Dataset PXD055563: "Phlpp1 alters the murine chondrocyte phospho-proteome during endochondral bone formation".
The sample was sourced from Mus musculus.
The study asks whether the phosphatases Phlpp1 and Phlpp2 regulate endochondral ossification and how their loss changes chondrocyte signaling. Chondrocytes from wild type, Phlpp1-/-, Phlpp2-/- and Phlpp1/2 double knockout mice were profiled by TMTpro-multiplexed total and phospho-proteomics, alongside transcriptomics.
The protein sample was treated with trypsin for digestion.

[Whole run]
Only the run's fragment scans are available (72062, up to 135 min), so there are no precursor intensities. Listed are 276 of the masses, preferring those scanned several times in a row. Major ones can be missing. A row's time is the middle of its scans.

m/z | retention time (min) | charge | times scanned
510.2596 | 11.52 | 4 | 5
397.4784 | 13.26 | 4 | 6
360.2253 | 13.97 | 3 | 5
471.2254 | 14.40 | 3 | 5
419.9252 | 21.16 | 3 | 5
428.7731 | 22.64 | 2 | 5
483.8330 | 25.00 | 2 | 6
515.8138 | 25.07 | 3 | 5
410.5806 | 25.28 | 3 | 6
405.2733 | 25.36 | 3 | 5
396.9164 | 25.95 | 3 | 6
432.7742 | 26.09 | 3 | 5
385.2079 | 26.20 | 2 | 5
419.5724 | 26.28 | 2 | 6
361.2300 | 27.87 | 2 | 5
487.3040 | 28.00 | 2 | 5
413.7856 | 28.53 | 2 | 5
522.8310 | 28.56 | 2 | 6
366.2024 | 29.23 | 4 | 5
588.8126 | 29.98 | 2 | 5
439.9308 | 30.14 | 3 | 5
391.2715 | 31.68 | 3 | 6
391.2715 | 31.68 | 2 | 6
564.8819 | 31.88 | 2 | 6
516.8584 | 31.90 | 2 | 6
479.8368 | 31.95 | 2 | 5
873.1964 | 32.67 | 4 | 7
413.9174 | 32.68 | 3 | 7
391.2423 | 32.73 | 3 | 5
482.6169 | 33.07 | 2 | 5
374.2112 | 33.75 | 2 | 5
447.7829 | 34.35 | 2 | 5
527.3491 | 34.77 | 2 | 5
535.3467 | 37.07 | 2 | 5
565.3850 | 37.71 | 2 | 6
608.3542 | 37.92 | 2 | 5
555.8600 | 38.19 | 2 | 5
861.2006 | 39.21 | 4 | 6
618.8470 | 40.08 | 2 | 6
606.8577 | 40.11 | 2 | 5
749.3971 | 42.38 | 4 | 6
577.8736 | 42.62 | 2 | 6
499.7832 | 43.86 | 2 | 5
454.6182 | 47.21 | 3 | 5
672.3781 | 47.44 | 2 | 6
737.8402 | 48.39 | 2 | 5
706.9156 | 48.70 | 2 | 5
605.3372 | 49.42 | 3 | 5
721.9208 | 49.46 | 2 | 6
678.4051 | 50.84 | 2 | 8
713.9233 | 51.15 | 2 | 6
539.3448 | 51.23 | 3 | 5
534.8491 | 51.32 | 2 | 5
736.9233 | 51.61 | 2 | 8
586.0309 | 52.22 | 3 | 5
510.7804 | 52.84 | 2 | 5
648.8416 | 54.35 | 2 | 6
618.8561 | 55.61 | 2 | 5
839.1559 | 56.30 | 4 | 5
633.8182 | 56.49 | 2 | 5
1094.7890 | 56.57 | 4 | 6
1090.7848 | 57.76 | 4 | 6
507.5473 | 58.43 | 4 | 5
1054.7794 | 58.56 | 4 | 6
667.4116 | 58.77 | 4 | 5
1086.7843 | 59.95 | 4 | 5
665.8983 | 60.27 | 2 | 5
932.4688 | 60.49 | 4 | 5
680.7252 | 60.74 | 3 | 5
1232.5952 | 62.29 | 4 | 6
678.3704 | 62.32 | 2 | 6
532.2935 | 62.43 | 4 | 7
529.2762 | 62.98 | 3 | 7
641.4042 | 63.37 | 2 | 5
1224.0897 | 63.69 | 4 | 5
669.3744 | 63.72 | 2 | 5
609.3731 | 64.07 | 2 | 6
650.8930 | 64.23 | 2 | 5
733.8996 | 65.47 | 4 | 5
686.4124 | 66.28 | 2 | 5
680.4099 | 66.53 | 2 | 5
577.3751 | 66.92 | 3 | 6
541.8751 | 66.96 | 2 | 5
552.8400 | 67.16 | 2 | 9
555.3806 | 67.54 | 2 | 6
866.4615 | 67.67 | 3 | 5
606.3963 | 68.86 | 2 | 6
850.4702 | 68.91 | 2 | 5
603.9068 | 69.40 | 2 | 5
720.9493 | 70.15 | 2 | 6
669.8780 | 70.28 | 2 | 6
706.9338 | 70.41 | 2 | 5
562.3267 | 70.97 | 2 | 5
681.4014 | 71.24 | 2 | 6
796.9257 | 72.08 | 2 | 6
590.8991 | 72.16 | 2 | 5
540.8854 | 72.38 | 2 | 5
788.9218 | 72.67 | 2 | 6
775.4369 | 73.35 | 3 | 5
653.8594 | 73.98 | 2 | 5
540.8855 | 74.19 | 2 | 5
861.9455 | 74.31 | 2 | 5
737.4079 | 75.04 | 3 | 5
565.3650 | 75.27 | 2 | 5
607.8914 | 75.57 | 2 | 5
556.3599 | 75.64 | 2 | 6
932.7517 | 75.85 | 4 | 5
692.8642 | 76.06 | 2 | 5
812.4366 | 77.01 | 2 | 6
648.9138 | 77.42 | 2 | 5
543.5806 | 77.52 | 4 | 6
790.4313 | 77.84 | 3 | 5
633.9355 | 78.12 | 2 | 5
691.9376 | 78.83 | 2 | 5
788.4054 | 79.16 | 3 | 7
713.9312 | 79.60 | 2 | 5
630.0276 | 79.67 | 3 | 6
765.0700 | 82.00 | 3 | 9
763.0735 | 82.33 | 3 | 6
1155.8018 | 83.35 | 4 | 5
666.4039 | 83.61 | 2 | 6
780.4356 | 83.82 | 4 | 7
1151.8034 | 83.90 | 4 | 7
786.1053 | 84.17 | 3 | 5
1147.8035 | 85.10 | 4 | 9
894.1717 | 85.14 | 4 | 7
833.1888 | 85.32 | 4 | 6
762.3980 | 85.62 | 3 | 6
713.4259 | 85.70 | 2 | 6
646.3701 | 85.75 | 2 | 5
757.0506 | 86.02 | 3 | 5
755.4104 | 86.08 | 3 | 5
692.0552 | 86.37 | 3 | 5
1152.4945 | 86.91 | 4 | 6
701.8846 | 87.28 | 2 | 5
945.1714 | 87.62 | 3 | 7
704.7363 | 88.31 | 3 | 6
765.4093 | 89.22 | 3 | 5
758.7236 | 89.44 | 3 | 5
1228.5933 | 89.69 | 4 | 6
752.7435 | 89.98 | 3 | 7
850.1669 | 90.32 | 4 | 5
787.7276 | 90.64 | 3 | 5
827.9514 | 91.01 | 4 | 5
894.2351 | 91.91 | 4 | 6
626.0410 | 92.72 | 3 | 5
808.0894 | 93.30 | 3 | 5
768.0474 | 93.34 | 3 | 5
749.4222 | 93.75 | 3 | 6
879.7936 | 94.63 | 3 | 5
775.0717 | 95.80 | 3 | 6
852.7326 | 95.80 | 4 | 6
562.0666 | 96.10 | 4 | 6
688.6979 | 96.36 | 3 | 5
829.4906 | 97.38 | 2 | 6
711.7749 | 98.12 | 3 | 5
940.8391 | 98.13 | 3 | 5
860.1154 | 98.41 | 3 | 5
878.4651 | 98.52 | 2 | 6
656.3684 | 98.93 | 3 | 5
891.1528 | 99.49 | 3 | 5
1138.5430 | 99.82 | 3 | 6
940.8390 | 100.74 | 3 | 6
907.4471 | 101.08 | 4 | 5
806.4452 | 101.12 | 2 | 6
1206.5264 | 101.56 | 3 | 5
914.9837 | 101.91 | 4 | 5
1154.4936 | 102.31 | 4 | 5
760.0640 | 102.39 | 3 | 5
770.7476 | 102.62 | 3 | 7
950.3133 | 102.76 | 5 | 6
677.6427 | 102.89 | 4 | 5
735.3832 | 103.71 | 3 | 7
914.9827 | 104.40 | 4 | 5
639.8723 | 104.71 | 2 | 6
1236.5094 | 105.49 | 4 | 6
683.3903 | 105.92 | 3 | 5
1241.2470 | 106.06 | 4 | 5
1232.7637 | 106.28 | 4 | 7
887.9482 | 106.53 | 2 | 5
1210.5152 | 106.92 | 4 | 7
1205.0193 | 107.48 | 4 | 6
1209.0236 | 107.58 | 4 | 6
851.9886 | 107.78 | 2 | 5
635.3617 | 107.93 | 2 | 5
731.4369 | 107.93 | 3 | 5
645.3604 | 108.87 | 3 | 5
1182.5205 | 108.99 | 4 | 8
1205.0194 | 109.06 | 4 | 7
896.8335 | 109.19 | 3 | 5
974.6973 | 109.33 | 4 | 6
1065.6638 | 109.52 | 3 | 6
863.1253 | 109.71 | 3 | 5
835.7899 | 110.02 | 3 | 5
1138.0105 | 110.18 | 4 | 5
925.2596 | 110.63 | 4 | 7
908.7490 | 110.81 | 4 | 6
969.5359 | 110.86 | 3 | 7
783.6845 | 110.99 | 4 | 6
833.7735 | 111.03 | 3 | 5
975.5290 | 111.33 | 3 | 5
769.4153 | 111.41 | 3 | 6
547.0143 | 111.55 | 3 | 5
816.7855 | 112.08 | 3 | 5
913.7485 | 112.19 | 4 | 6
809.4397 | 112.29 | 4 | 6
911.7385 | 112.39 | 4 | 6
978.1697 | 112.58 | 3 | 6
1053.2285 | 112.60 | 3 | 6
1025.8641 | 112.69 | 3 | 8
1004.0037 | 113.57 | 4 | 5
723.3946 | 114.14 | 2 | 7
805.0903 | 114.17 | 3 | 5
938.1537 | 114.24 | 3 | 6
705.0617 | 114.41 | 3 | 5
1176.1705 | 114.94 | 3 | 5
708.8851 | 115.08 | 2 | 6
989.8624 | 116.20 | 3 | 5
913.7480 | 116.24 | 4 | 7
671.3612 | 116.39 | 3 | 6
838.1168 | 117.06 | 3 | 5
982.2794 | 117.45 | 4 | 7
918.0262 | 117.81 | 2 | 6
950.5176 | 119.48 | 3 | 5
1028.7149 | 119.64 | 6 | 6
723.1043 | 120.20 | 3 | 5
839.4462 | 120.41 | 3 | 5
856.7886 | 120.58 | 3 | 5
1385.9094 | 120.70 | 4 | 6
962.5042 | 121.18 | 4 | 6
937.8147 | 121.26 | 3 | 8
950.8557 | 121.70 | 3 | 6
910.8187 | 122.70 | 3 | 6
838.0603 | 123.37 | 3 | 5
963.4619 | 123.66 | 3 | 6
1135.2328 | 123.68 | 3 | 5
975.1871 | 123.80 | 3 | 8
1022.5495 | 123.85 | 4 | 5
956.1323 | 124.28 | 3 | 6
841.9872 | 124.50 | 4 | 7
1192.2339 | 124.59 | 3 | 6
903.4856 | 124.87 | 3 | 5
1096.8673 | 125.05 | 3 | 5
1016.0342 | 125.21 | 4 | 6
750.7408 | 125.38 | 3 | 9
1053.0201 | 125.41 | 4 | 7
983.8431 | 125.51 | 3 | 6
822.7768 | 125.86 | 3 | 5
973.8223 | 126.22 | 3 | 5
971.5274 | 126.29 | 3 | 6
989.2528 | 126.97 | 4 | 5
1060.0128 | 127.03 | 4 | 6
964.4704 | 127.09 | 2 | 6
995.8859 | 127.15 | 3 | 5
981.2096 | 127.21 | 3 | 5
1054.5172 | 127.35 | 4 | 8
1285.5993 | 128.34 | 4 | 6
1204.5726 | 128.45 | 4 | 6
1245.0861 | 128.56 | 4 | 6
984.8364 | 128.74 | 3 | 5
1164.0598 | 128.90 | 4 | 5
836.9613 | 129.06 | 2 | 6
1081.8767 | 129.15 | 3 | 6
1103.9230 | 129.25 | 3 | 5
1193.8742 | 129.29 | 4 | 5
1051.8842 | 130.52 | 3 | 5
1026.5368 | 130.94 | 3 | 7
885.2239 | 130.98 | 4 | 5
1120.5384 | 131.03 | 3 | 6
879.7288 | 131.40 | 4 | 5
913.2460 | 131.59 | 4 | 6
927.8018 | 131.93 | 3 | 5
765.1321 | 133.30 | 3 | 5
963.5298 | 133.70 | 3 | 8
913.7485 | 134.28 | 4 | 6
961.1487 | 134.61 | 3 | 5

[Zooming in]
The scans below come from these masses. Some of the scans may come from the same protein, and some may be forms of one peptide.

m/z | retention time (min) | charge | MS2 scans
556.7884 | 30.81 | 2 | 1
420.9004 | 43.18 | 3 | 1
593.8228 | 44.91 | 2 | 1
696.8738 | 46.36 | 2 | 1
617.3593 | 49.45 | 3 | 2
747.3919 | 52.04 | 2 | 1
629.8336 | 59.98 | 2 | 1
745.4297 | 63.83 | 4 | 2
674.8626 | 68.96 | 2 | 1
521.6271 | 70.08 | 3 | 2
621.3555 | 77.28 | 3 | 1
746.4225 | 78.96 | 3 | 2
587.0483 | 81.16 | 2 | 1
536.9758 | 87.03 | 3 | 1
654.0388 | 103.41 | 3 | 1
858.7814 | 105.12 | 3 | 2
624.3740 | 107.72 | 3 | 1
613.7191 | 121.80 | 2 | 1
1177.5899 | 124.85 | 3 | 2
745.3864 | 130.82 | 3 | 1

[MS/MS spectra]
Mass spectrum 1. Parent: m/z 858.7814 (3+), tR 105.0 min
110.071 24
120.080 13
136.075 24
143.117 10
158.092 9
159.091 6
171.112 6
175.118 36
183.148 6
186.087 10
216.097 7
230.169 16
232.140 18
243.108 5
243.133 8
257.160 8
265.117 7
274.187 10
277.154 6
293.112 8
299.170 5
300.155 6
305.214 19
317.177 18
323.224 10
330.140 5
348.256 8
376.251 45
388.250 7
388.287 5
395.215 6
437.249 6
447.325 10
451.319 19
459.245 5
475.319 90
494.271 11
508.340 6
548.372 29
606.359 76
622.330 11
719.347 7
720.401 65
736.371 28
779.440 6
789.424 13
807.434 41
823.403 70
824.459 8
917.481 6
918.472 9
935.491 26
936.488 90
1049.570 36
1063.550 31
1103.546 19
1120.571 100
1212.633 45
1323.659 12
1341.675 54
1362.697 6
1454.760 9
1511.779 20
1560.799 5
Peak annotations: 175.118: y1 +R, 274.187: y2 +V, 437.249: y3 +Y, 494.271: y4 +G, 622.330: y5 +Q, 736.371: y6 +N, 823.403: y7 +S, 936.488: y8 +L, 1049.570: y9 +I, 1212.633: y10 +Y, 1341.675: y11 +E, 1454.760: y12 +I, 1511.779: y13 +G, 376.251: b1 +[+304.2071]-A, 475.319: b2 +V, 606.359: b3 +M, 720.401: b4 +N, 807.434: b5 +S, 935.491: b6 +Q, 1063.550: b7 +Q, 1120.571: b8 +G, 1362.697: b10 +IE, 158.092: y1-17, 257.160: y2-17, 719.347: y6-17, 1323.659: y11-18, 789.424: b5-18, 917.481: b6-18, 918.472: b6-17, 1103.546: b8-17, 348.256: a1, 447.325: a2, 779.440: a5, 143.117: int GI-28, 171.112: int GI, 186.087: int QG, 216.097: int SQ, 243.108: int NQ, 243.133: int IE, 265.117: int EY-28, 277.154: int YI, 293.112: int EY, 299.170: int QGI, 300.155: int GIE, 330.140: int NSQ, 136.075: imm Y, 305.214: tag ion
Shortlist: {"[+304.2071]-AVMNSQQGIEYILSNQGYVR": 0.99}
From: Inverted formin-2 (Inf2, Q0GNC1)

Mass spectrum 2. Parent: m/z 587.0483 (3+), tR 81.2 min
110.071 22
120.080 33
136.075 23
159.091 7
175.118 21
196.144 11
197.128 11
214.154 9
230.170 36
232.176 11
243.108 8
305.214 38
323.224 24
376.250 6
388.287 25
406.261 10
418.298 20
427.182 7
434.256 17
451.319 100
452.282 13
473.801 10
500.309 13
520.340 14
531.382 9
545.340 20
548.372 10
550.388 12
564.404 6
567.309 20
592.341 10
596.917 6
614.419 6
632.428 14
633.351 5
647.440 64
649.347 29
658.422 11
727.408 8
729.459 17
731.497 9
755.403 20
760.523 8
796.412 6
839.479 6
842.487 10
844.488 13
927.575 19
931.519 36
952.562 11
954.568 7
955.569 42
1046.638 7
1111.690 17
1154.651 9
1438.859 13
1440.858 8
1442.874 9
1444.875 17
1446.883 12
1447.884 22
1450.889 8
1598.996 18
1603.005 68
Peak annotations: 451.319: y1 +K[+304.2071], 550.388: y2 +V, 647.440: y3 +P, 760.523: y4 +L, 596.917: y5^2+ +K[+304.2071], 452.282: b1 +[+304.2071]-F, 567.309: b2 +D, 500.309: b3^2+ +K[+304.2071], 120.080: imm F, 305.214: tag ion
Shortlist: {"[+304.2071]-FDK[+304.2071]LPVK[+304.2071]": 0.99}
From: AT-rich interactive domain-containing protein 1A (Arid1a, A2BH40)

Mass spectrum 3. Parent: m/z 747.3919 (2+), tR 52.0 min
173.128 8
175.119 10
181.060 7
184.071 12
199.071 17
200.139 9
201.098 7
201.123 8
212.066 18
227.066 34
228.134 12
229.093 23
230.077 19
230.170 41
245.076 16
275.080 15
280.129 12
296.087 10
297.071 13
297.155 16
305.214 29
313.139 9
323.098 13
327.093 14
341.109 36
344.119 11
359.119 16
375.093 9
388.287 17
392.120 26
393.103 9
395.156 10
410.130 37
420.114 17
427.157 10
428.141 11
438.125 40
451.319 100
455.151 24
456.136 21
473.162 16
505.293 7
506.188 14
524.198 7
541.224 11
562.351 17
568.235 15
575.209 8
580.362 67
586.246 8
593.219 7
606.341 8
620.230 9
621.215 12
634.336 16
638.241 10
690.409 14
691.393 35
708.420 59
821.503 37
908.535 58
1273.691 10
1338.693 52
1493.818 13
Peak annotations: 451.319: y1 +K[+304.2071], 580.362: y2 +E, 708.420: y3 +Q, 821.503: y4 +L, 908.535: y5 +S, 245.076: b2 +ED, 359.119: b3 +N, 473.162: b4 +N, 586.246: b5 +L, 562.351: y2-18, 690.409: y3-18, 691.393: y3-17, 227.066: b2-18, 341.109: b3-18, 455.151: b4-18, 456.136: b4-17, 568.235: b5-18, 173.128: int LS-28, 200.139: int NL-28, 201.098: int NN-28, 201.123: int LS, 228.134: int NL, 229.093: int NN, 230.077: int DN, 344.119: int DNN, 305.214: tag ion
Shortlist: {"EDNNLSLQEK[+304.2071]": 0.99}
From: Ras GTPase-activating-like protein IQGAP1 (Iqgap1, Q9JKF1)

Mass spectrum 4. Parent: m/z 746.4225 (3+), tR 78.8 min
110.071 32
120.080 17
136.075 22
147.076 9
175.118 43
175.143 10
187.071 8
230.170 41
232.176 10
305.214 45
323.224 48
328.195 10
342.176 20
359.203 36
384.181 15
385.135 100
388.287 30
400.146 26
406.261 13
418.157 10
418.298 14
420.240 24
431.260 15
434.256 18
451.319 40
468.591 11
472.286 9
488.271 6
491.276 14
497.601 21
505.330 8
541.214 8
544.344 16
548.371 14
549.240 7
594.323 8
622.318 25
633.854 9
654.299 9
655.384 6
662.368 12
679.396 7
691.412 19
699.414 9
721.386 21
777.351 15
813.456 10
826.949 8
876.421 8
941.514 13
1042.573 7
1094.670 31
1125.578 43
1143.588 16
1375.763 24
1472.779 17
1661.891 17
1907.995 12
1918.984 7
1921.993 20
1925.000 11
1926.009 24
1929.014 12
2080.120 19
Peak annotations: 175.118: y1 +R, 359.203: y3 +PS, 472.286: y4 +L, 699.414: y6 +NL, 813.456: y7 +N, 941.514: y8 +Q, 1143.588: y9 +W[+15.9949], 420.240: b1 +[+304.2071]-D, 662.368: b3 +LE, 1094.670: b4 +K[+304.2071], 826.949: b8^2+, 342.176: y3-17, 1125.578: y9-18, 505.330: a2, 305.214: tag ion
Shortlist: {"[+304.2071]-DLEK[+304.2071]W[+15.9949]QNNLLPSR": 0.90}
From: Small ribosomal subunit protein uS8 (Rps15a, P62245)

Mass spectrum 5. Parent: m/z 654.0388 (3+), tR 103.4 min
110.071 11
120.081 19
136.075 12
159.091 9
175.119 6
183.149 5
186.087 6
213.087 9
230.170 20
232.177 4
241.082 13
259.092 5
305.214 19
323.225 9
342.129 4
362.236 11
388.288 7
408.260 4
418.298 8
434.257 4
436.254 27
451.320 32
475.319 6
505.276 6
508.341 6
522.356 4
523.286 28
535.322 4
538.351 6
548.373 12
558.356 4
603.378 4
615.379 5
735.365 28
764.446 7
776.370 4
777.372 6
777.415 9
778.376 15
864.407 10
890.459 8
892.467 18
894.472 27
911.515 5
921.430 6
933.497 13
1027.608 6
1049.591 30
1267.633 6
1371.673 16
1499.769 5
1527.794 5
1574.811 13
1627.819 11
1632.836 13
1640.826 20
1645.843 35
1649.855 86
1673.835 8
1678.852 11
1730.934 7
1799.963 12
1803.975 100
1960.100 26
Peak annotations: 451.320: y1 +K[+304.2071], 538.351: y2 +S, 764.446: y4 +PE, 911.515: y5 +F, 362.236: b1 +[+304.2071]-G, 558.356: b3 +PV, 615.379: b4 +G, 1049.591: b8, 1960.100: precursor, 120.081: imm F, 305.214: tag ion
Shortlist: {"[+304.2071]-GPVGLAIDFPESK[+304.2071] with a sodium ion in place of a proton (+21.982 Da); the site is not settled": 0.75, "another sequence or form": 0.25}
From: Prolow-density lipoprotein receptor-related protein 1 (Lrp1, Q91ZX7), if the peptide is right

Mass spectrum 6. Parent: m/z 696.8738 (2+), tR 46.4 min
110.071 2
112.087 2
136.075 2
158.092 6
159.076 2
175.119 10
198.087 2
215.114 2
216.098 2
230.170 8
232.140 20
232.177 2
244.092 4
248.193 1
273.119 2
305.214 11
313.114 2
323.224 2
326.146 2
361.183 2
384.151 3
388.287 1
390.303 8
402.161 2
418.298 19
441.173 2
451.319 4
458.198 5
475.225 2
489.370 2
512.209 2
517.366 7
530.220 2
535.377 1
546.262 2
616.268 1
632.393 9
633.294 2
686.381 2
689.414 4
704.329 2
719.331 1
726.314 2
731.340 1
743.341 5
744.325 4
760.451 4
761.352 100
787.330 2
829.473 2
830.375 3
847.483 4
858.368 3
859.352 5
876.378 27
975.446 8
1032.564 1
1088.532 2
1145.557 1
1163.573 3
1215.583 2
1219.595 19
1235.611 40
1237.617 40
Peak annotations: 175.119: y1 +R, 232.140: y2 +G, 361.183: y3 +E, 475.225: y4 +N, 546.262: y5 +A, 633.294: y6 +S, 704.329: y7 +A, 761.352: y8 +G, 876.378: y9 +N[+0.9840], 975.446: y10 +V, 418.298: b1 +[+304.2071]-L, 517.366: b2 +V, 632.393: b3 +N[+0.9840], 689.414: b4 +G, 760.451: b5 +A, 847.483: b6 +S, 1032.564: b8 +AN, 158.092: y1-17, 215.114: y2-17, 458.198: y4-17, 616.268: y6-17, 743.341: y8-18, 744.325: y8-17, 858.368: y9-18, 859.352: y9-17, 829.473: b6-18, 390.303: a1, 489.370: a2, 159.076: int AS, 198.087: int GAS-18, 216.098: int GAS, 244.092: int NE, 273.119: int SAN, 402.161: int SANE, 112.087: imm R-17, 305.214: tag ion
Shortlist: {"[+304.2071]-LVN[+0.9840]GASANEGR": 0.99}
From: Galectin-3-binding protein (Lgals3bp, Q07797)

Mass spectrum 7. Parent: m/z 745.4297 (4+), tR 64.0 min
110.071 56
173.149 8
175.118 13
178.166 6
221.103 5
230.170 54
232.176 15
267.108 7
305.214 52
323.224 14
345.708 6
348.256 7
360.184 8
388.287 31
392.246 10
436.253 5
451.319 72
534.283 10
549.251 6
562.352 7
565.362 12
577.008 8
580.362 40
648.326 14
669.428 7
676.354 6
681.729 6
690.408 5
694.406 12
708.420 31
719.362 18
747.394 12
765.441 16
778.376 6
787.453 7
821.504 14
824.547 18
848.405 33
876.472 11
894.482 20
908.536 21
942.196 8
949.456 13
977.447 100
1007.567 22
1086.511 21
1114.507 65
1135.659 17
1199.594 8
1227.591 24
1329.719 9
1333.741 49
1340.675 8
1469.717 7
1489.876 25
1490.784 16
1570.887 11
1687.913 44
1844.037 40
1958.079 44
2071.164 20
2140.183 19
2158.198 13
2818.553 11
Compared with scan 3, this peptide measures about 1484.92 Da heavier. Shared peaks include that scan's y1, y2, y3, y4 and y5. Shifted by that mass: scan 3's b3 to 1844.037 (b8 here), b4 to 1958.079 (b9 here), b5 to 2071.164 (b10 here).
Peak annotations: 451.319: y1 +K[+304.2071], 580.362: y2 +E, 708.420: y3 +Q, 821.504: y4 +L, 908.536: y5 +S, 1135.659: y7 +NL, 392.246: b1 +[+304.2071]-S, 824.547: b2 +K[+304.2071], 577.008: b7^3+, 1844.037: b8 +N[+0.9840], 1958.079: b9 +N, 2071.164: b10 +L, 2158.198: b11 +S, 562.352: y2-18, 690.408: y3-18, 345.708: y3-18^2+, 2140.183: b11-18, 305.214: tag ion
Shortlist: {"[+304.2071]-SK[+304.2071]PMK[+304.2071]EDN[+0.9840]NLSLQEK[+304.2071]": 0.75, "[+304.2071]-SK[+304.2071]PMK[+304.2071]EDNN[+0.9840]LSLQEK[+304.2071]": 0.20}
From: Ras GTPase-activating-like protein IQGAP1 (Iqgap1, Q9JKF1)

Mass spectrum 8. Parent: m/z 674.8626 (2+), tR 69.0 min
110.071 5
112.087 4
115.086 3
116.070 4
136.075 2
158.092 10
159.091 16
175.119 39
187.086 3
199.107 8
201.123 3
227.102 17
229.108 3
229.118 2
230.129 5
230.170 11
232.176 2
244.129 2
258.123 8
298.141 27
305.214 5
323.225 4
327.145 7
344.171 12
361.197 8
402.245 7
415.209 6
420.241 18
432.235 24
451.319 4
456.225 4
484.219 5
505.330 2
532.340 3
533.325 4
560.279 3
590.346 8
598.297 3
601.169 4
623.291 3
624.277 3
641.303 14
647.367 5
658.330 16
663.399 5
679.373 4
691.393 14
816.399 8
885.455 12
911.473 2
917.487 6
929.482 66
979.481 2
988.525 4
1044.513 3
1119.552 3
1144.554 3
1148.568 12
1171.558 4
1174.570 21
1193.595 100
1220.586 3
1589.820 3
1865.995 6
Peak annotations: 175.119: y1 +R, 361.197: y2 +W, 432.235: y3 +A, 658.330: y5 +PE, 816.399: y7 +GT, 929.482: y8 +I, 420.241: b1 +[+304.2071]-D, 533.325: b2 +I, 590.346: b3 +G, 691.393: b4 +T, 917.487: b6 +PE, 988.525: b7 +A, 158.092: y1-17, 344.171: y2-17, 415.209: y3-17, 641.303: y5-17, 911.473: y8-18, 505.330: a2, 663.399: a4, 199.107: int TP, 227.102: int PE, 230.129: int AW-28, 258.123: int AW, 298.141: int PEA, 484.219: int PEAW, 112.087: imm R-17, 159.091: imm W, 305.214: tag ion
Shortlist: {"[+304.2071]-DIGTPEAWR": 0.99}
From: AT-rich interactive domain-containing protein 1A (Arid1a, A2BH40)

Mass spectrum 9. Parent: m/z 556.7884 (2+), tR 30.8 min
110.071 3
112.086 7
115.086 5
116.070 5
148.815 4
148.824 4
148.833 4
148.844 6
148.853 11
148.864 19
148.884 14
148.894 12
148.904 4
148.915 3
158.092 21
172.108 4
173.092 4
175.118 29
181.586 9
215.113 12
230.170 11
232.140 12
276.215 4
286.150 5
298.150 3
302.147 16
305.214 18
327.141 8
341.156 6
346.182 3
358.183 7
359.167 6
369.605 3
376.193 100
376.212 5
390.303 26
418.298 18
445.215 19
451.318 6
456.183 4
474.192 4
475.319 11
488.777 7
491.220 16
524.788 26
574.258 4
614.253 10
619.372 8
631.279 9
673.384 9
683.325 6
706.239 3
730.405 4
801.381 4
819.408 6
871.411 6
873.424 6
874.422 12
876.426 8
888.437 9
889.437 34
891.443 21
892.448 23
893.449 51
Peak annotations: 175.118: y1 +R, 232.140: y2 +G, 376.193: y4 +GS, 491.220: y5 +D, 418.298: b1 +[+304.2071]-I, 475.319: b2 +G, 158.092: y1-17, 215.113: y2-17, 302.147: y3-17, 358.183: y4-18, 359.167: y4-17, 474.192: y5-17, 574.258: y6-64, 631.279: y7-64, 673.384: b4-64, 730.405: b5-64, 390.303: a1, 524.788: precursor-64^2+, 112.086: imm R-17, 305.214: tag ion
Shortlist: {"[+304.2071]-IGM[+15.9949]DGSGR": 0.99}
From: Prolow-density lipoprotein receptor-related protein 1 (Lrp1, Q91ZX7)

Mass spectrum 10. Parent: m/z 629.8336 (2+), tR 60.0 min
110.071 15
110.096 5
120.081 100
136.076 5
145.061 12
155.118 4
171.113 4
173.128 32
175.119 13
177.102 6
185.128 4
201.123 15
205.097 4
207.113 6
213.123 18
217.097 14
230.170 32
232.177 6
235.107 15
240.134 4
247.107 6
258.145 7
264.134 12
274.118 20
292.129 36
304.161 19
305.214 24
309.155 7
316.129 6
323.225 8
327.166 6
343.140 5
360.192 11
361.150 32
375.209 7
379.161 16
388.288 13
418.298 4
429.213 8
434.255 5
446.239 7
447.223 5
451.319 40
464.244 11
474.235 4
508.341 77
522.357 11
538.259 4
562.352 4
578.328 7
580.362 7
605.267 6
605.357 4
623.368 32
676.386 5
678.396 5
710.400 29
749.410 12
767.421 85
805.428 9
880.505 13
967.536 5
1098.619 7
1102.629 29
Peak annotations: 451.319: y1 +K[+304.2071], 508.341: y2 +G, 623.368: y3 +D, 710.400: y4 +S, 767.421: y5 +G, 880.505: y6 +L, 967.536: y7 +S, 145.061: b2 +SG, 292.129: b3 +F, 379.161: b4 +S, 605.357: y3-18, 749.410: y5-18, 375.209: y5-18^2+, 274.118: b3-18, 361.150: b4-18, 474.235: b5-18, 264.134: a3, 171.113: int LG, 173.128: int SL-28, 177.102: int GF-28, 201.123: int SL, 205.097: int GF, 207.113: int FS-28, 217.097: int FS-18, 235.107: int FS, 240.134: int SLG-18, 258.145: int SLG, 120.081: imm F, 305.214: tag ion
Shortlist: {"SGFSLGSDGK[+304.2071]": 0.99}
From: Prolow-density lipoprotein receptor-related protein 1 (Lrp1, Q91ZX7)

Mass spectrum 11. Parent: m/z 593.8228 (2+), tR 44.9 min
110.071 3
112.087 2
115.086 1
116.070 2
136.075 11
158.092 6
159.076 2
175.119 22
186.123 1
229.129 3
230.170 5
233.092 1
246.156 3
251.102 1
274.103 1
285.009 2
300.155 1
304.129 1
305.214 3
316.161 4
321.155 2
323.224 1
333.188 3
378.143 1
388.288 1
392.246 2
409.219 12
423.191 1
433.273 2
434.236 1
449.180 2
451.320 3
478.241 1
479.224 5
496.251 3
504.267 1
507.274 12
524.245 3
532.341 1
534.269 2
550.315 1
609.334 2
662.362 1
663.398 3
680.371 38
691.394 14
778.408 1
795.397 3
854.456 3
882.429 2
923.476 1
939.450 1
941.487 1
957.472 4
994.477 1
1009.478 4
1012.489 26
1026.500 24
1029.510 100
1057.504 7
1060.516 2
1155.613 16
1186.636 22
Peak annotations: 175.119: y1 +R, 246.156: y2 +A, 333.188: y3 +S, 496.251: y4 +Y, 609.334: y5 +I, 680.371: y6 +A, 795.397: y7 +D, 392.246: b1 +[+304.2071]-S, 507.274: b2 +D, 691.394: b4 +AI, 854.456: b5 +Y, 941.487: b6 +S, 158.092: y1-17, 229.129: y2-17, 316.161: y3-17, 478.241: y4-18, 479.224: y4-17, 662.362: y6-18, 923.476: b6-18, 550.315: a3, 663.398: a4, 1186.636: precursor, 300.155: int DAI, 112.087: imm R-17, 136.075: imm Y, 305.214: tag ion
Shortlist: {"[+304.2071]-SDAIYSAR": 0.99}
From: Prolow-density lipoprotein receptor-related protein 1 (Lrp1, Q91ZX7)

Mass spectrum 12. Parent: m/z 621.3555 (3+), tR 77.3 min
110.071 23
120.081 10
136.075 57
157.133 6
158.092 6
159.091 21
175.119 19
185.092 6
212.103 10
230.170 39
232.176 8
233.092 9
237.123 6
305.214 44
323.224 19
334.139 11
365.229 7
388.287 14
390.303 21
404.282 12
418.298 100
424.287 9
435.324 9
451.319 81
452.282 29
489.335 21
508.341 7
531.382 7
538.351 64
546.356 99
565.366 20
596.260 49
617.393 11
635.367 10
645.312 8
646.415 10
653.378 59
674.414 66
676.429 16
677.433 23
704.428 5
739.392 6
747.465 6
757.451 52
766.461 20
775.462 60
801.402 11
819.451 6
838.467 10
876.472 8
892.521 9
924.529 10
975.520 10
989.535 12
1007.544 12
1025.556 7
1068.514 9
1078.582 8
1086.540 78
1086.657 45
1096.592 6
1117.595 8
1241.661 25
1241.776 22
Peak annotations: 451.319: y1 +K[+304.2071], 538.351: y2 +S, 653.378: y3 +N[+0.9840], 766.461: y4 +L, 924.529: y6 +SA, 418.298: b1 +[+304.2071]-L, 546.356: b2 +Q, 674.414: b3 +Q, 775.462: b4 +T, 1025.556: b6 +YS, 1096.592: b7 +A, 635.367: y3-18, 757.451: b4-18, 1007.544: b6-18, 1078.582: b7-18, 390.303: a1, 646.415: a3, 747.465: a4, 136.075: imm Y, 305.214: tag ion
Shortlist: {"[+304.2071]-LQQTYSALN[+0.9840]SK[+304.2071]": 0.99}
From: Ras GTPase-activating-like protein IQGAP1 (Iqgap1, Q9JKF1)

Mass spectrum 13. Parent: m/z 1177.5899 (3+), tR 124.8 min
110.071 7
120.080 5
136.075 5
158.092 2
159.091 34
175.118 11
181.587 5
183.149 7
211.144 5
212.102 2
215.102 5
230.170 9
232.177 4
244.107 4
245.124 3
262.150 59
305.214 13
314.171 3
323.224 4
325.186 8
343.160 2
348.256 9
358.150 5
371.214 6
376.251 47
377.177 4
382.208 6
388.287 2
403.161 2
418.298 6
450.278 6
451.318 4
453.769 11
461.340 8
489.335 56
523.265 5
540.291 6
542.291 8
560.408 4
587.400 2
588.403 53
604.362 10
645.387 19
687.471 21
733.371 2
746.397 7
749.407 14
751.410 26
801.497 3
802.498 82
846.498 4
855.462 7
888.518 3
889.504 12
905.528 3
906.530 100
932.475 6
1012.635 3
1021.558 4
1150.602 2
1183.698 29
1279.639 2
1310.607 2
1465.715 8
Peak annotations: 175.118: y1 +R, 262.150: y2 +S, 377.177: y3 +D, 906.530: y5 +PK[+304.2071], 453.769: y5^2+, 1021.558: y6 +D, 1150.602: y7 +E, 1279.639: y8 +E, 1465.715: y9 +W, 733.371: y9^2+, 376.251: b1 +[+304.2071]-A, 489.335: b2 +I, 588.403: b3 +V, 687.471: b4 +V, 802.498: b5 +D, 1012.635: b7 +PL, 1183.698: b9 +NG, 158.092: y1-17, 245.124: y2-17, 888.518: y5-18, 889.504: y5-17, 348.256: a1, 461.340: a2, 560.408: a3, 183.149: int PL-28, 211.144: int PL, 215.102: int VD, 244.107: int GW, 314.171: int VVD, 325.186: int PLN, 358.150: int NGW, 382.208: int PLNG, 403.161: int WTD, 645.387: int DPK[+304.2071], 136.075: imm Y, 159.091: imm W, 305.214: tag ion
Shortlist: {"[+304.2071]-AIVVDPLNGWMYWTDWEEDPK[+304.2071]DSR": 0.99}
From: Prolow-density lipoprotein receptor-related protein 1 (Lrp1, Q91ZX7)

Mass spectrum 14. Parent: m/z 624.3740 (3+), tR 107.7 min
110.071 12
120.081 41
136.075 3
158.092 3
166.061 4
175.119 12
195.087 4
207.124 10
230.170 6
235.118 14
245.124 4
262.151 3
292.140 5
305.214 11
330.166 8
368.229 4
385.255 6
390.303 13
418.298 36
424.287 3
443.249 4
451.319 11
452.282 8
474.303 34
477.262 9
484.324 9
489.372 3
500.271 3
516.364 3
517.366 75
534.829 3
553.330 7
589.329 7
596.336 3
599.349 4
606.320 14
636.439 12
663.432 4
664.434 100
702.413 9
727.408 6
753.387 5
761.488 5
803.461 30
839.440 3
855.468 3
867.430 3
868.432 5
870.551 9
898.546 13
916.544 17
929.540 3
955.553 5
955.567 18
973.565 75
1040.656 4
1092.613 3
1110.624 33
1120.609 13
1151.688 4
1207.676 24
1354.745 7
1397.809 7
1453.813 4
Peak annotations: 175.119: y1 +R, 262.151: y2 +S, 474.303: y4 +LV, 589.329: y5 +D, 702.413: y6 +L, 803.461: y7 +T, 916.544: y8 +I, 973.565: y9 +G, 1110.624: y10 +H, 1207.676: y11 +P, 1354.745: y12 +F, 1453.813: y13 +V, 727.408: y13^2+, 418.298: b1 +[+304.2071]-I, 517.366: b2 +V, 664.434: b3 +F, 761.488: b4 +P, 898.546: b5 +H, 955.567: b6 +G, 534.829: b7^2+ +I, 1397.809: b10 +TLD, 158.092: y1-17, 245.124: y2-17, 955.553: y9-18, 1092.613: y10-18, 1151.688: b8-18, 390.303: a1, 489.372: a2, 636.439: a3, 870.551: a5, 195.087: int HG, 207.124: int PH-28, 235.118: int PH, 292.140: int PHG, 330.166: int TLD, 443.249: int ITLD, 110.071: imm H, 120.081: imm F, 305.214: tag ion
Shortlist: {"[+304.2071]-IVFPHGITLDLVSR": 0.99}
From: Prolow-density lipoprotein receptor-related protein 1 (Lrp1, Q91ZX7)
Apparently also in the isolation window: [+304.2071]-WDFNFQQDVPLR [z=3] - 385.255: y3, 484.324: y4, 599.349: y5, 606.320: b2, 753.387: b3, 855.468: y7, 867.430: b4

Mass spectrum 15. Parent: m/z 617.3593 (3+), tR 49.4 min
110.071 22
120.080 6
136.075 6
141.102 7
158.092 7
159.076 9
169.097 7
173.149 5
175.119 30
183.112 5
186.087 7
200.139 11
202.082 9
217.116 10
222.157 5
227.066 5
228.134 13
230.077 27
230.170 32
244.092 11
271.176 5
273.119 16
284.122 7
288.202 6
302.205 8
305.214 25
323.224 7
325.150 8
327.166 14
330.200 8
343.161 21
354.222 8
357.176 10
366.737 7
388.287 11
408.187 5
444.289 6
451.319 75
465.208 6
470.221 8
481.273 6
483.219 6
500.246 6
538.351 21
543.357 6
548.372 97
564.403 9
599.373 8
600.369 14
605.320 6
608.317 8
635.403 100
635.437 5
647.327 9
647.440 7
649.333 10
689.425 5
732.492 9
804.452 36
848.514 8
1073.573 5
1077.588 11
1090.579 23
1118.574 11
Peak annotations: 451.319: y1 +K[+304.2071], 564.403: y2 +I, 635.437: y3 +A, 732.492: y4 +P, 689.425: b3 +[+304.2071]-RVE, 804.452: b4 +N[+0.9840], 1118.574: b7 +GQE, 608.317: b8^2+ +P, 543.357: b2-17, 1090.579: a7, 305.214: tag ion
Shortlist: {"[+304.2071]-RVEN[+0.9840]GQEPAIK[+304.2071]": 0.99}
From: Double-stranded RNA-specific adenosine deaminase (Adar, Q99MU3)

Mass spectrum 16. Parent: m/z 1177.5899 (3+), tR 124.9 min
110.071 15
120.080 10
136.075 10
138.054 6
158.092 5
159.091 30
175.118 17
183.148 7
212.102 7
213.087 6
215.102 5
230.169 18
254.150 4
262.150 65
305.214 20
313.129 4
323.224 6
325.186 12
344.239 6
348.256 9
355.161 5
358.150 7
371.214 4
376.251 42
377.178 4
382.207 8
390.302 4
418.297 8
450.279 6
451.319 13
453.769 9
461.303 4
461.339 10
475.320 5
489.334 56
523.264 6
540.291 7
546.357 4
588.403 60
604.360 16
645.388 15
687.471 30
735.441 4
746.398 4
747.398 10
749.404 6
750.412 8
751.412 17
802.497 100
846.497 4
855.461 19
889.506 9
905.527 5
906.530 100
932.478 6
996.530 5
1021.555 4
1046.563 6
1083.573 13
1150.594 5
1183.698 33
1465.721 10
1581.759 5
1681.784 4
The same precursor as scan 13 and at about the same time. Recurring here: scan 13's y1, y2, y3, y5, y5^2+, y6, y7 and y9.
Peak annotations: 175.118: y1 +R, 262.150: y2 +S, 377.178: y3 +D, 906.530: y5 +PK[+304.2071], 453.769: y5^2+, 1021.555: y6 +D, 1150.594: y7 +E, 1465.721: y9 +WE, 1681.784: y11 +TD, 376.251: b1 +[+304.2071]-A, 489.334: b2 +I, 588.403: b3 +V, 687.471: b4 +V, 802.497: b5 +D, 1183.698: b9, 158.092: y1-17, 889.506: y5-17, 348.256: a1, 461.339: a2, 213.087: int DP, 215.102: int VD, 325.186: int PLN, 358.150: int NGW, 382.207: int PLNG, 645.388: int DPK[+304.2071], 136.075: imm Y, 159.091: imm W, 305.214: tag ion
Shortlist: {"[+304.2071]-AIVVDPLNGWMYWTDWEEDPK[+304.2071]DSR": 0.99}
From: Prolow-density lipoprotein receptor-related protein 1 (Lrp1, Q91ZX7)

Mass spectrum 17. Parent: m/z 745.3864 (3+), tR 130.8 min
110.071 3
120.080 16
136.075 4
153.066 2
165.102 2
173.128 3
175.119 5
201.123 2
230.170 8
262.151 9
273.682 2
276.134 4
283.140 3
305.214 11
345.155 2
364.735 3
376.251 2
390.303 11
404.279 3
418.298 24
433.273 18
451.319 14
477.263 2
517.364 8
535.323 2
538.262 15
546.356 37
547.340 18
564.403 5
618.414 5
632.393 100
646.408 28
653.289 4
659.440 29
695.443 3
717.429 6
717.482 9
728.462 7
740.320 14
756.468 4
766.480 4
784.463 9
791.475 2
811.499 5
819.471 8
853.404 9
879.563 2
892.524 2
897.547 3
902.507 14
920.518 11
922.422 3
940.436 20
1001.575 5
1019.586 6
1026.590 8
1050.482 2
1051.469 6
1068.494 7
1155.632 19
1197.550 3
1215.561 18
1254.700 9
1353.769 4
Peak annotations: 175.119: y1 +R, 262.151: y2 +S, 538.262: y4 +FE, 653.289: y5 +D, 740.320: y6 +S, 853.404: y7 +L, 940.436: y8 +S, 1068.494: y9 +Q, 1215.561: y10 +F, 433.273: b1 +[+304.2071]-Q, 546.356: b2 +L, 659.440: b3 +L, 819.471: b4 +C[+57.0215], 920.518: b5 +T, 1019.586: b6 +V, 922.422: y8-18, 1050.482: y9-18, 1051.469: y9-17, 1197.550: y10-18, 902.507: b5-18, 1001.575: b6-18, 791.475: a4, 892.524: a5, 173.128: int TV-28, 201.123: int TV, 276.134: int FQ, 120.080: imm F, 305.214: tag ion
Shortlist: {"[+304.2071]-QLLC[+57.0215]TVFQSLSDFESR": 0.99}
From: UTP20 small subunit processome component (Utp20, E9QK83)

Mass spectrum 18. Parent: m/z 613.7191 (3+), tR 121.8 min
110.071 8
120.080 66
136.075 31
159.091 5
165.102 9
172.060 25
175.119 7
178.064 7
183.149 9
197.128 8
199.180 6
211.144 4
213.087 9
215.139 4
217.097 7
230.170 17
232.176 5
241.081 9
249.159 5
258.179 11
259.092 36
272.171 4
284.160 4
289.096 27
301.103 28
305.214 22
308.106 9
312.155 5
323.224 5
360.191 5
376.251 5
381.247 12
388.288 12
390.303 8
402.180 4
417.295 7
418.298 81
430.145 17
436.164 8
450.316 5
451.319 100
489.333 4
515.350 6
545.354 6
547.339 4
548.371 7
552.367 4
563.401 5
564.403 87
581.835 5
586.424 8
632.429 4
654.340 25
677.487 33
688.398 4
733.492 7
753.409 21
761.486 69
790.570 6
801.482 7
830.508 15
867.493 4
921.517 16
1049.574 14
Peak annotations: 451.319: y1 +K[+304.2071], 564.403: y2 +L, 677.487: y3 +I, 790.570: y4 +L, 418.298: b1 +[+304.2071]-L, 515.350: b2 +P, 761.486: b4 +VF, 921.517: b5 +C[+57.0215], 1049.574: b6 +Q, 390.303: a1, 586.424: a3, 733.492: a4, 197.128: int PV, 289.096: int C[+57.0215]Q, 308.106: int FC[+57.0215], 402.180: int C[+57.0215]QL, 436.164: int FC[+57.0215]Q, 120.080: imm F, 305.214: tag ion
Shortlist: {"[+304.2071]-LPVFC[+57.0215]QLILK[+304.2071]": 0.99}
From: Inverted formin-2 (Inf2, Q0GNC1)

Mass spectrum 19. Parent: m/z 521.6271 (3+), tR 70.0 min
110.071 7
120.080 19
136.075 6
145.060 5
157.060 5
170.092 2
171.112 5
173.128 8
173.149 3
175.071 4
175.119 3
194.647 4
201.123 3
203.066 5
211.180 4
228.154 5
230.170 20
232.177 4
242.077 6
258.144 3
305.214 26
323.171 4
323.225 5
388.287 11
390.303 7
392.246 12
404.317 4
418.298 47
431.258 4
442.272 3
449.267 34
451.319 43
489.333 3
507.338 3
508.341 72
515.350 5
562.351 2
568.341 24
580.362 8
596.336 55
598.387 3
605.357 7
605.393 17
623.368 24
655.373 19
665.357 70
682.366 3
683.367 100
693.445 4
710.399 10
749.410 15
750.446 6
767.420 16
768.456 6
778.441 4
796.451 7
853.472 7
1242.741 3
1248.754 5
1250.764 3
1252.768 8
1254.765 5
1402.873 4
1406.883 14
Relative to scan 10, the neutral mass is about 304.21 Da heavier. The peaks in common include that scan's y1, y2, y3, y4 and y5. Shifted by that mass: scan 10's b2 to 449.267, b3 to 596.336, b4 to 683.367.
Peak annotations: 451.319: y1 +K[+304.2071], 508.341: y2 +G, 623.368: y3 +D, 710.399: y4 +S, 767.420: y5 +G, 392.246: b1 +[+304.2071]-S, 449.267: b2 +G, 596.336: b3 +F, 683.367: b4 +S, 796.451: b5 +L, 853.472: b6 +G, 605.357: y3-18, 749.410: y5-18, 431.258: b2-18, 665.357: b4-18, 778.441: b5-18, 568.341: a3, 655.373: a4, 768.456: a5, 145.060: int GS, 171.112: int LG, 173.128: int SL-28, 175.071: int SD-28, 201.123: int SL, 203.066: int SD, 258.144: int SLG, 120.080: imm F, 305.214: tag ion
Shortlist: {"[+304.2071]-SGFSLGSDGK[+304.2071]": 0.99}
From: Prolow-density lipoprotein receptor-related protein 1 (Lrp1, Q91ZX7)

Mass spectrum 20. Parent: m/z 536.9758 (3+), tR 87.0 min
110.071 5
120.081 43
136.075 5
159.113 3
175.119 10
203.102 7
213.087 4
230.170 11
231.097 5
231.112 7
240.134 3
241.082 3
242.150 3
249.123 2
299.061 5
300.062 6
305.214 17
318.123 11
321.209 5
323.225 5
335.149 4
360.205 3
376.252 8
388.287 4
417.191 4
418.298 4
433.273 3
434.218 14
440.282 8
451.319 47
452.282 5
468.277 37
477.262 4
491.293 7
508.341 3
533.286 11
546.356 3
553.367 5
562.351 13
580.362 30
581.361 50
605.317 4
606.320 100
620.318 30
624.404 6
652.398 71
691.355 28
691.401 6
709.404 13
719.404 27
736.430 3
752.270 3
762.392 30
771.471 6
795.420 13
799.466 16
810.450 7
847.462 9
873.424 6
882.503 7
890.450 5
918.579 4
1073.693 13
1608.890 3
Peak annotations: 451.319: y1 +K[+304.2071], 580.362: y2 +E, 709.404: y3 +E, 810.450: y4 +T, 468.277: b1 +[+304.2071]-Y, 581.361: b2 +L, 652.398: b3 +A, 799.466: b4 +F, 562.351: y2-18, 691.401: y3-18, 882.503: b5-18, 440.282: a1, 553.367: a2, 624.404: a3, 771.471: a4, 203.102: int TE-28, 213.087: int TE-18, 231.097: int TE, 231.112: int FT-18, 249.123: int FT, 120.081: imm F, 136.075: imm Y, 305.214: tag ion
Shortlist: {"[+304.2071]-YLAFTEEK[+304.2071]": 0.99}
From: AT-rich interactive domain-containing protein 1A (Arid1a, A2BH40)

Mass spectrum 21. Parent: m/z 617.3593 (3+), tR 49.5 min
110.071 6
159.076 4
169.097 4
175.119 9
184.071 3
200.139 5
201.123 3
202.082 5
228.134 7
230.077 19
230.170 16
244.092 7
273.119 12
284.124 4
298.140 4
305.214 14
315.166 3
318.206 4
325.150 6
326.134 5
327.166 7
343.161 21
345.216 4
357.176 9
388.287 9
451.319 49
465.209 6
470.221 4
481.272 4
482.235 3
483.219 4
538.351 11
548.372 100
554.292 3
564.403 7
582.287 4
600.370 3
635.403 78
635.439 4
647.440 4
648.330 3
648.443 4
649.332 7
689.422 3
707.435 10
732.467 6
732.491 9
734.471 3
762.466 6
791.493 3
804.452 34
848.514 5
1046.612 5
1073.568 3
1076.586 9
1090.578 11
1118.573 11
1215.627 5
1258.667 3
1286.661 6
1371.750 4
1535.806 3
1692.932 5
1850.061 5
Same precursor as scan 15 and at about the same time. The peaks in common include scan 15's b3, b4, b7, y1, y2, y3 and y4.
Peak annotations: 451.319: y1 +K[+304.2071], 564.403: y2 +I, 635.439: y3 +A, 732.491: y4 +P, 1046.612: y7 +GQE, 689.422: b3 +[+304.2071]-RVE, 345.216: b3^2+, 804.452: b4 +N[+0.9840], 1118.573: b7 +GQE, 1215.627: b8 +P, 1286.661: b9 +A, 1371.750: y10-18, 1090.578: a7, 1258.667: a9, 1850.061: precursor, 298.140: int EPA, 305.214: tag ion
Shortlist: {"[+304.2071]-RVEN[+0.9840]GQEPAIK[+304.2071]": 0.99}
From: Double-stranded RNA-specific adenosine deaminase (Adar, Q99MU3)

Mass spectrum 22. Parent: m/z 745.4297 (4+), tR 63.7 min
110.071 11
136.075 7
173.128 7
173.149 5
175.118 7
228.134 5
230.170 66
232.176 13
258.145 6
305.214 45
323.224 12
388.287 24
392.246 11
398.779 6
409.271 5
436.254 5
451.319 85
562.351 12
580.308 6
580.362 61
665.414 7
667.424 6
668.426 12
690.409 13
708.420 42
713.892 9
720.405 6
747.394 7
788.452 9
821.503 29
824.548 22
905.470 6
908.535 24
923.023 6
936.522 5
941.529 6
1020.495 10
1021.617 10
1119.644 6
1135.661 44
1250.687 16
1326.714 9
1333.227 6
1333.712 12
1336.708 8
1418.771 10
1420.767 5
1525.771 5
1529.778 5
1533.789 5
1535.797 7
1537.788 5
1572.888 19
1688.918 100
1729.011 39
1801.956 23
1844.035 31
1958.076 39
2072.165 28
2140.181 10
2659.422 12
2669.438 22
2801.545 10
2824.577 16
Against scan 3, this peptide measures about 1484.92 Da heavier. Shared peaks include scan 3's y1, y2, y3, y4 and y5. Moved by the same mass: that scan's b3 to 1844.035 (b8 here), b4 to 1958.076 (b9 here).
Peak annotations: 451.319: y1 +K[+304.2071], 580.362: y2 +E, 708.420: y3 +Q, 821.503: y4 +L, 908.535: y5 +S, 1021.617: y6 +L, 1135.661: y7 +N, 1250.687: y8 +N[+0.9840], 392.246: b1 +[+304.2071]-S, 824.548: b2 +K[+304.2071], 1729.011: b7, 1844.035: b8 +N[+0.9840], 1958.076: b9 +N, 562.351: y2-18, 690.409: y3-18, 2140.181: b11-18, 228.134: int NL, 905.470: int PMK[+304.2071]ED, 1020.495: int PMK[+304.2071]EDN[+0.9840], 305.214: tag ion
Shortlist: {"[+304.2071]-SK[+304.2071]PMK[+304.2071]EDN[+0.9840]NLSLQEK[+304.2071]": 0.75, "[+304.2071]-SK[+304.2071]PMK[+304.2071]EDNN[+0.9840]LSLQEK[+304.2071]": 0.25}
From: Ras GTPase-activating-like protein IQGAP1 (Iqgap1, Q9JKF1)

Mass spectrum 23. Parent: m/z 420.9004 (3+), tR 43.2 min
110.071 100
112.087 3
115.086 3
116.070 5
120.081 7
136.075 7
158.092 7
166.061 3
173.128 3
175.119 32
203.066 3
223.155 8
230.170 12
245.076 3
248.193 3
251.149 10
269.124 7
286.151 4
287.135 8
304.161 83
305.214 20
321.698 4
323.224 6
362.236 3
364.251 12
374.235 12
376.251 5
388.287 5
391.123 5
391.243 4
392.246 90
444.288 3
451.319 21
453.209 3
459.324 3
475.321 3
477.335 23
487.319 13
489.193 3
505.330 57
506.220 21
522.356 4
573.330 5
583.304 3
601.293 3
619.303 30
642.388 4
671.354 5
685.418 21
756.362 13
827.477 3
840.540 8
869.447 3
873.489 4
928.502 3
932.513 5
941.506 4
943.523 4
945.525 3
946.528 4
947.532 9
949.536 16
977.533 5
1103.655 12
Peak annotations: 175.119: y1 +R, 304.161: y2 +E, 506.220: y4 +SD, 619.303: y5 +L, 756.362: y6 +H, 869.447: y7 +I, 392.246: b1 +[+304.2071]-S, 505.330: b2 +I, 642.388: b3 +H, 321.698: b3^2+, 158.092: y1-17, 286.151: y2-18, 287.135: y2-17, 489.193: y4-17, 601.293: y5-18, 487.319: b2-18, 364.251: a1, 477.335: a2, 203.066: int SD, 223.155: int IH-28, 245.076: int DE, 251.149: int IH, 453.209: int HLSD, 110.071: imm H, 112.087: imm R-17, 305.214: tag ion
Shortlist: {"[+304.2071]-SIHLSDER": 0.99}
From: Prolow-density lipoprotein receptor-related protein 1 (Lrp1, Q91ZX7)

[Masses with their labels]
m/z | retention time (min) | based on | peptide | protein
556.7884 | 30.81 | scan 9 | [+304.2071]-IGM[+15.9949]DGSGR | Lrp1
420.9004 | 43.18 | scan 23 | [+304.2071]-SIHLSDER | Lrp1
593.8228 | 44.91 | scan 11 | [+304.2071]-SDAIYSAR | Lrp1
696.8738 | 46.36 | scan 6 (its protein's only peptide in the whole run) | [+304.2071]-LVN[+0.9840]GASANEGR | Lgals3bp (rests on one peptide)
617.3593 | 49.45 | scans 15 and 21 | [+304.2071]-RVEN[+0.9840]GQEPAIK[+304.2071] | Adar
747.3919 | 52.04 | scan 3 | EDNNLSLQEK[+304.2071] | Iqgap1
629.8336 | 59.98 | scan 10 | SGFSLGSDGK[+304.2071] | Lrp1
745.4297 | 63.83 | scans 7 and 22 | [+304.2071]-SK[+304.2071]PMK[+304.2071]EDN[+0.9840]NLSLQEK[+304.2071] (site uncertain) | Iqgap1
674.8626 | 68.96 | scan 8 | [+304.2071]-DIGTPEAWR | Arid1a
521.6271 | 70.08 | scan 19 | [+304.2071]-SGFSLGSDGK[+304.2071] | Lrp1
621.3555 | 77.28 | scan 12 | [+304.2071]-LQQTYSALN[+0.9840]SK[+304.2071] | Iqgap1
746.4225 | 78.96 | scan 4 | [+304.2071]-DLEK[+304.2071]W[+15.9949]QNNLLPSR | Rps15a
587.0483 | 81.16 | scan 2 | [+304.2071]-FDK[+304.2071]LPVK[+304.2071] | Arid1a
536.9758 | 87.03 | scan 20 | [+304.2071]-YLAFTEEK[+304.2071] | Arid1a
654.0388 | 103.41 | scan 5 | [+304.2071]-GPVGLAIDFPESK[+304.2071] plus a sodium ion in place of a proton (+21.982 Da), site not determined (uncertain) | Lrp1, if the peptide is right
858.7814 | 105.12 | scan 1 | [+304.2071]-AVMNSQQGIEYILSNQGYVR | Inf2
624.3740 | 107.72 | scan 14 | [+304.2071]-IVFPHGITLDLVSR | Lrp1
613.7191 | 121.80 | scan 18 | [+304.2071]-LPVFC[+57.0215]QLILK[+304.2071] | Inf2
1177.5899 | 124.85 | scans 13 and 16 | [+304.2071]-AIVVDPLNGWMYWTDWEEDPK[+304.2071]DSR | Lrp1
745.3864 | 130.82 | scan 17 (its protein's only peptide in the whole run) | [+304.2071]-QLLC[+57.0215]TVFQSLSDFESR | Utp20 (rests on one peptide)

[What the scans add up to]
- Scans 1 and 18: 2 peptides of Inverted formin-2 (Inf2, Q0GNC1). These scans cover residues 107-126 and 787-796 of its 1273 residues.
- Scans 2, 8 and 20: 3 peptides of AT-rich interactive domain-containing protein 1A (Arid1a, A2BH40). These scans cover residues 1028-1035, 1664-1672 and 1807-1813 of its 2283 residues.
- Scans 3, 7, 12 and 22: 3 peptides of Ras GTPase-activating-like protein IQGAP1 (Iqgap1, Q9JKF1). These scans cover residues 1441-1455 and 1506-1516 of its 1657 residues.
- Scans 9, 10, 11, 13, 14, 16, 19 and 23: 6 peptides of Prolow-density lipoprotein receptor-related protein 1 (Lrp1, Q91ZX7). These scans cover residues 367-380, 509-518, 653-676, 1456-1463, 2212-2219 and 3174-3181 of its 4545 residues. Scan 5 may belong here too.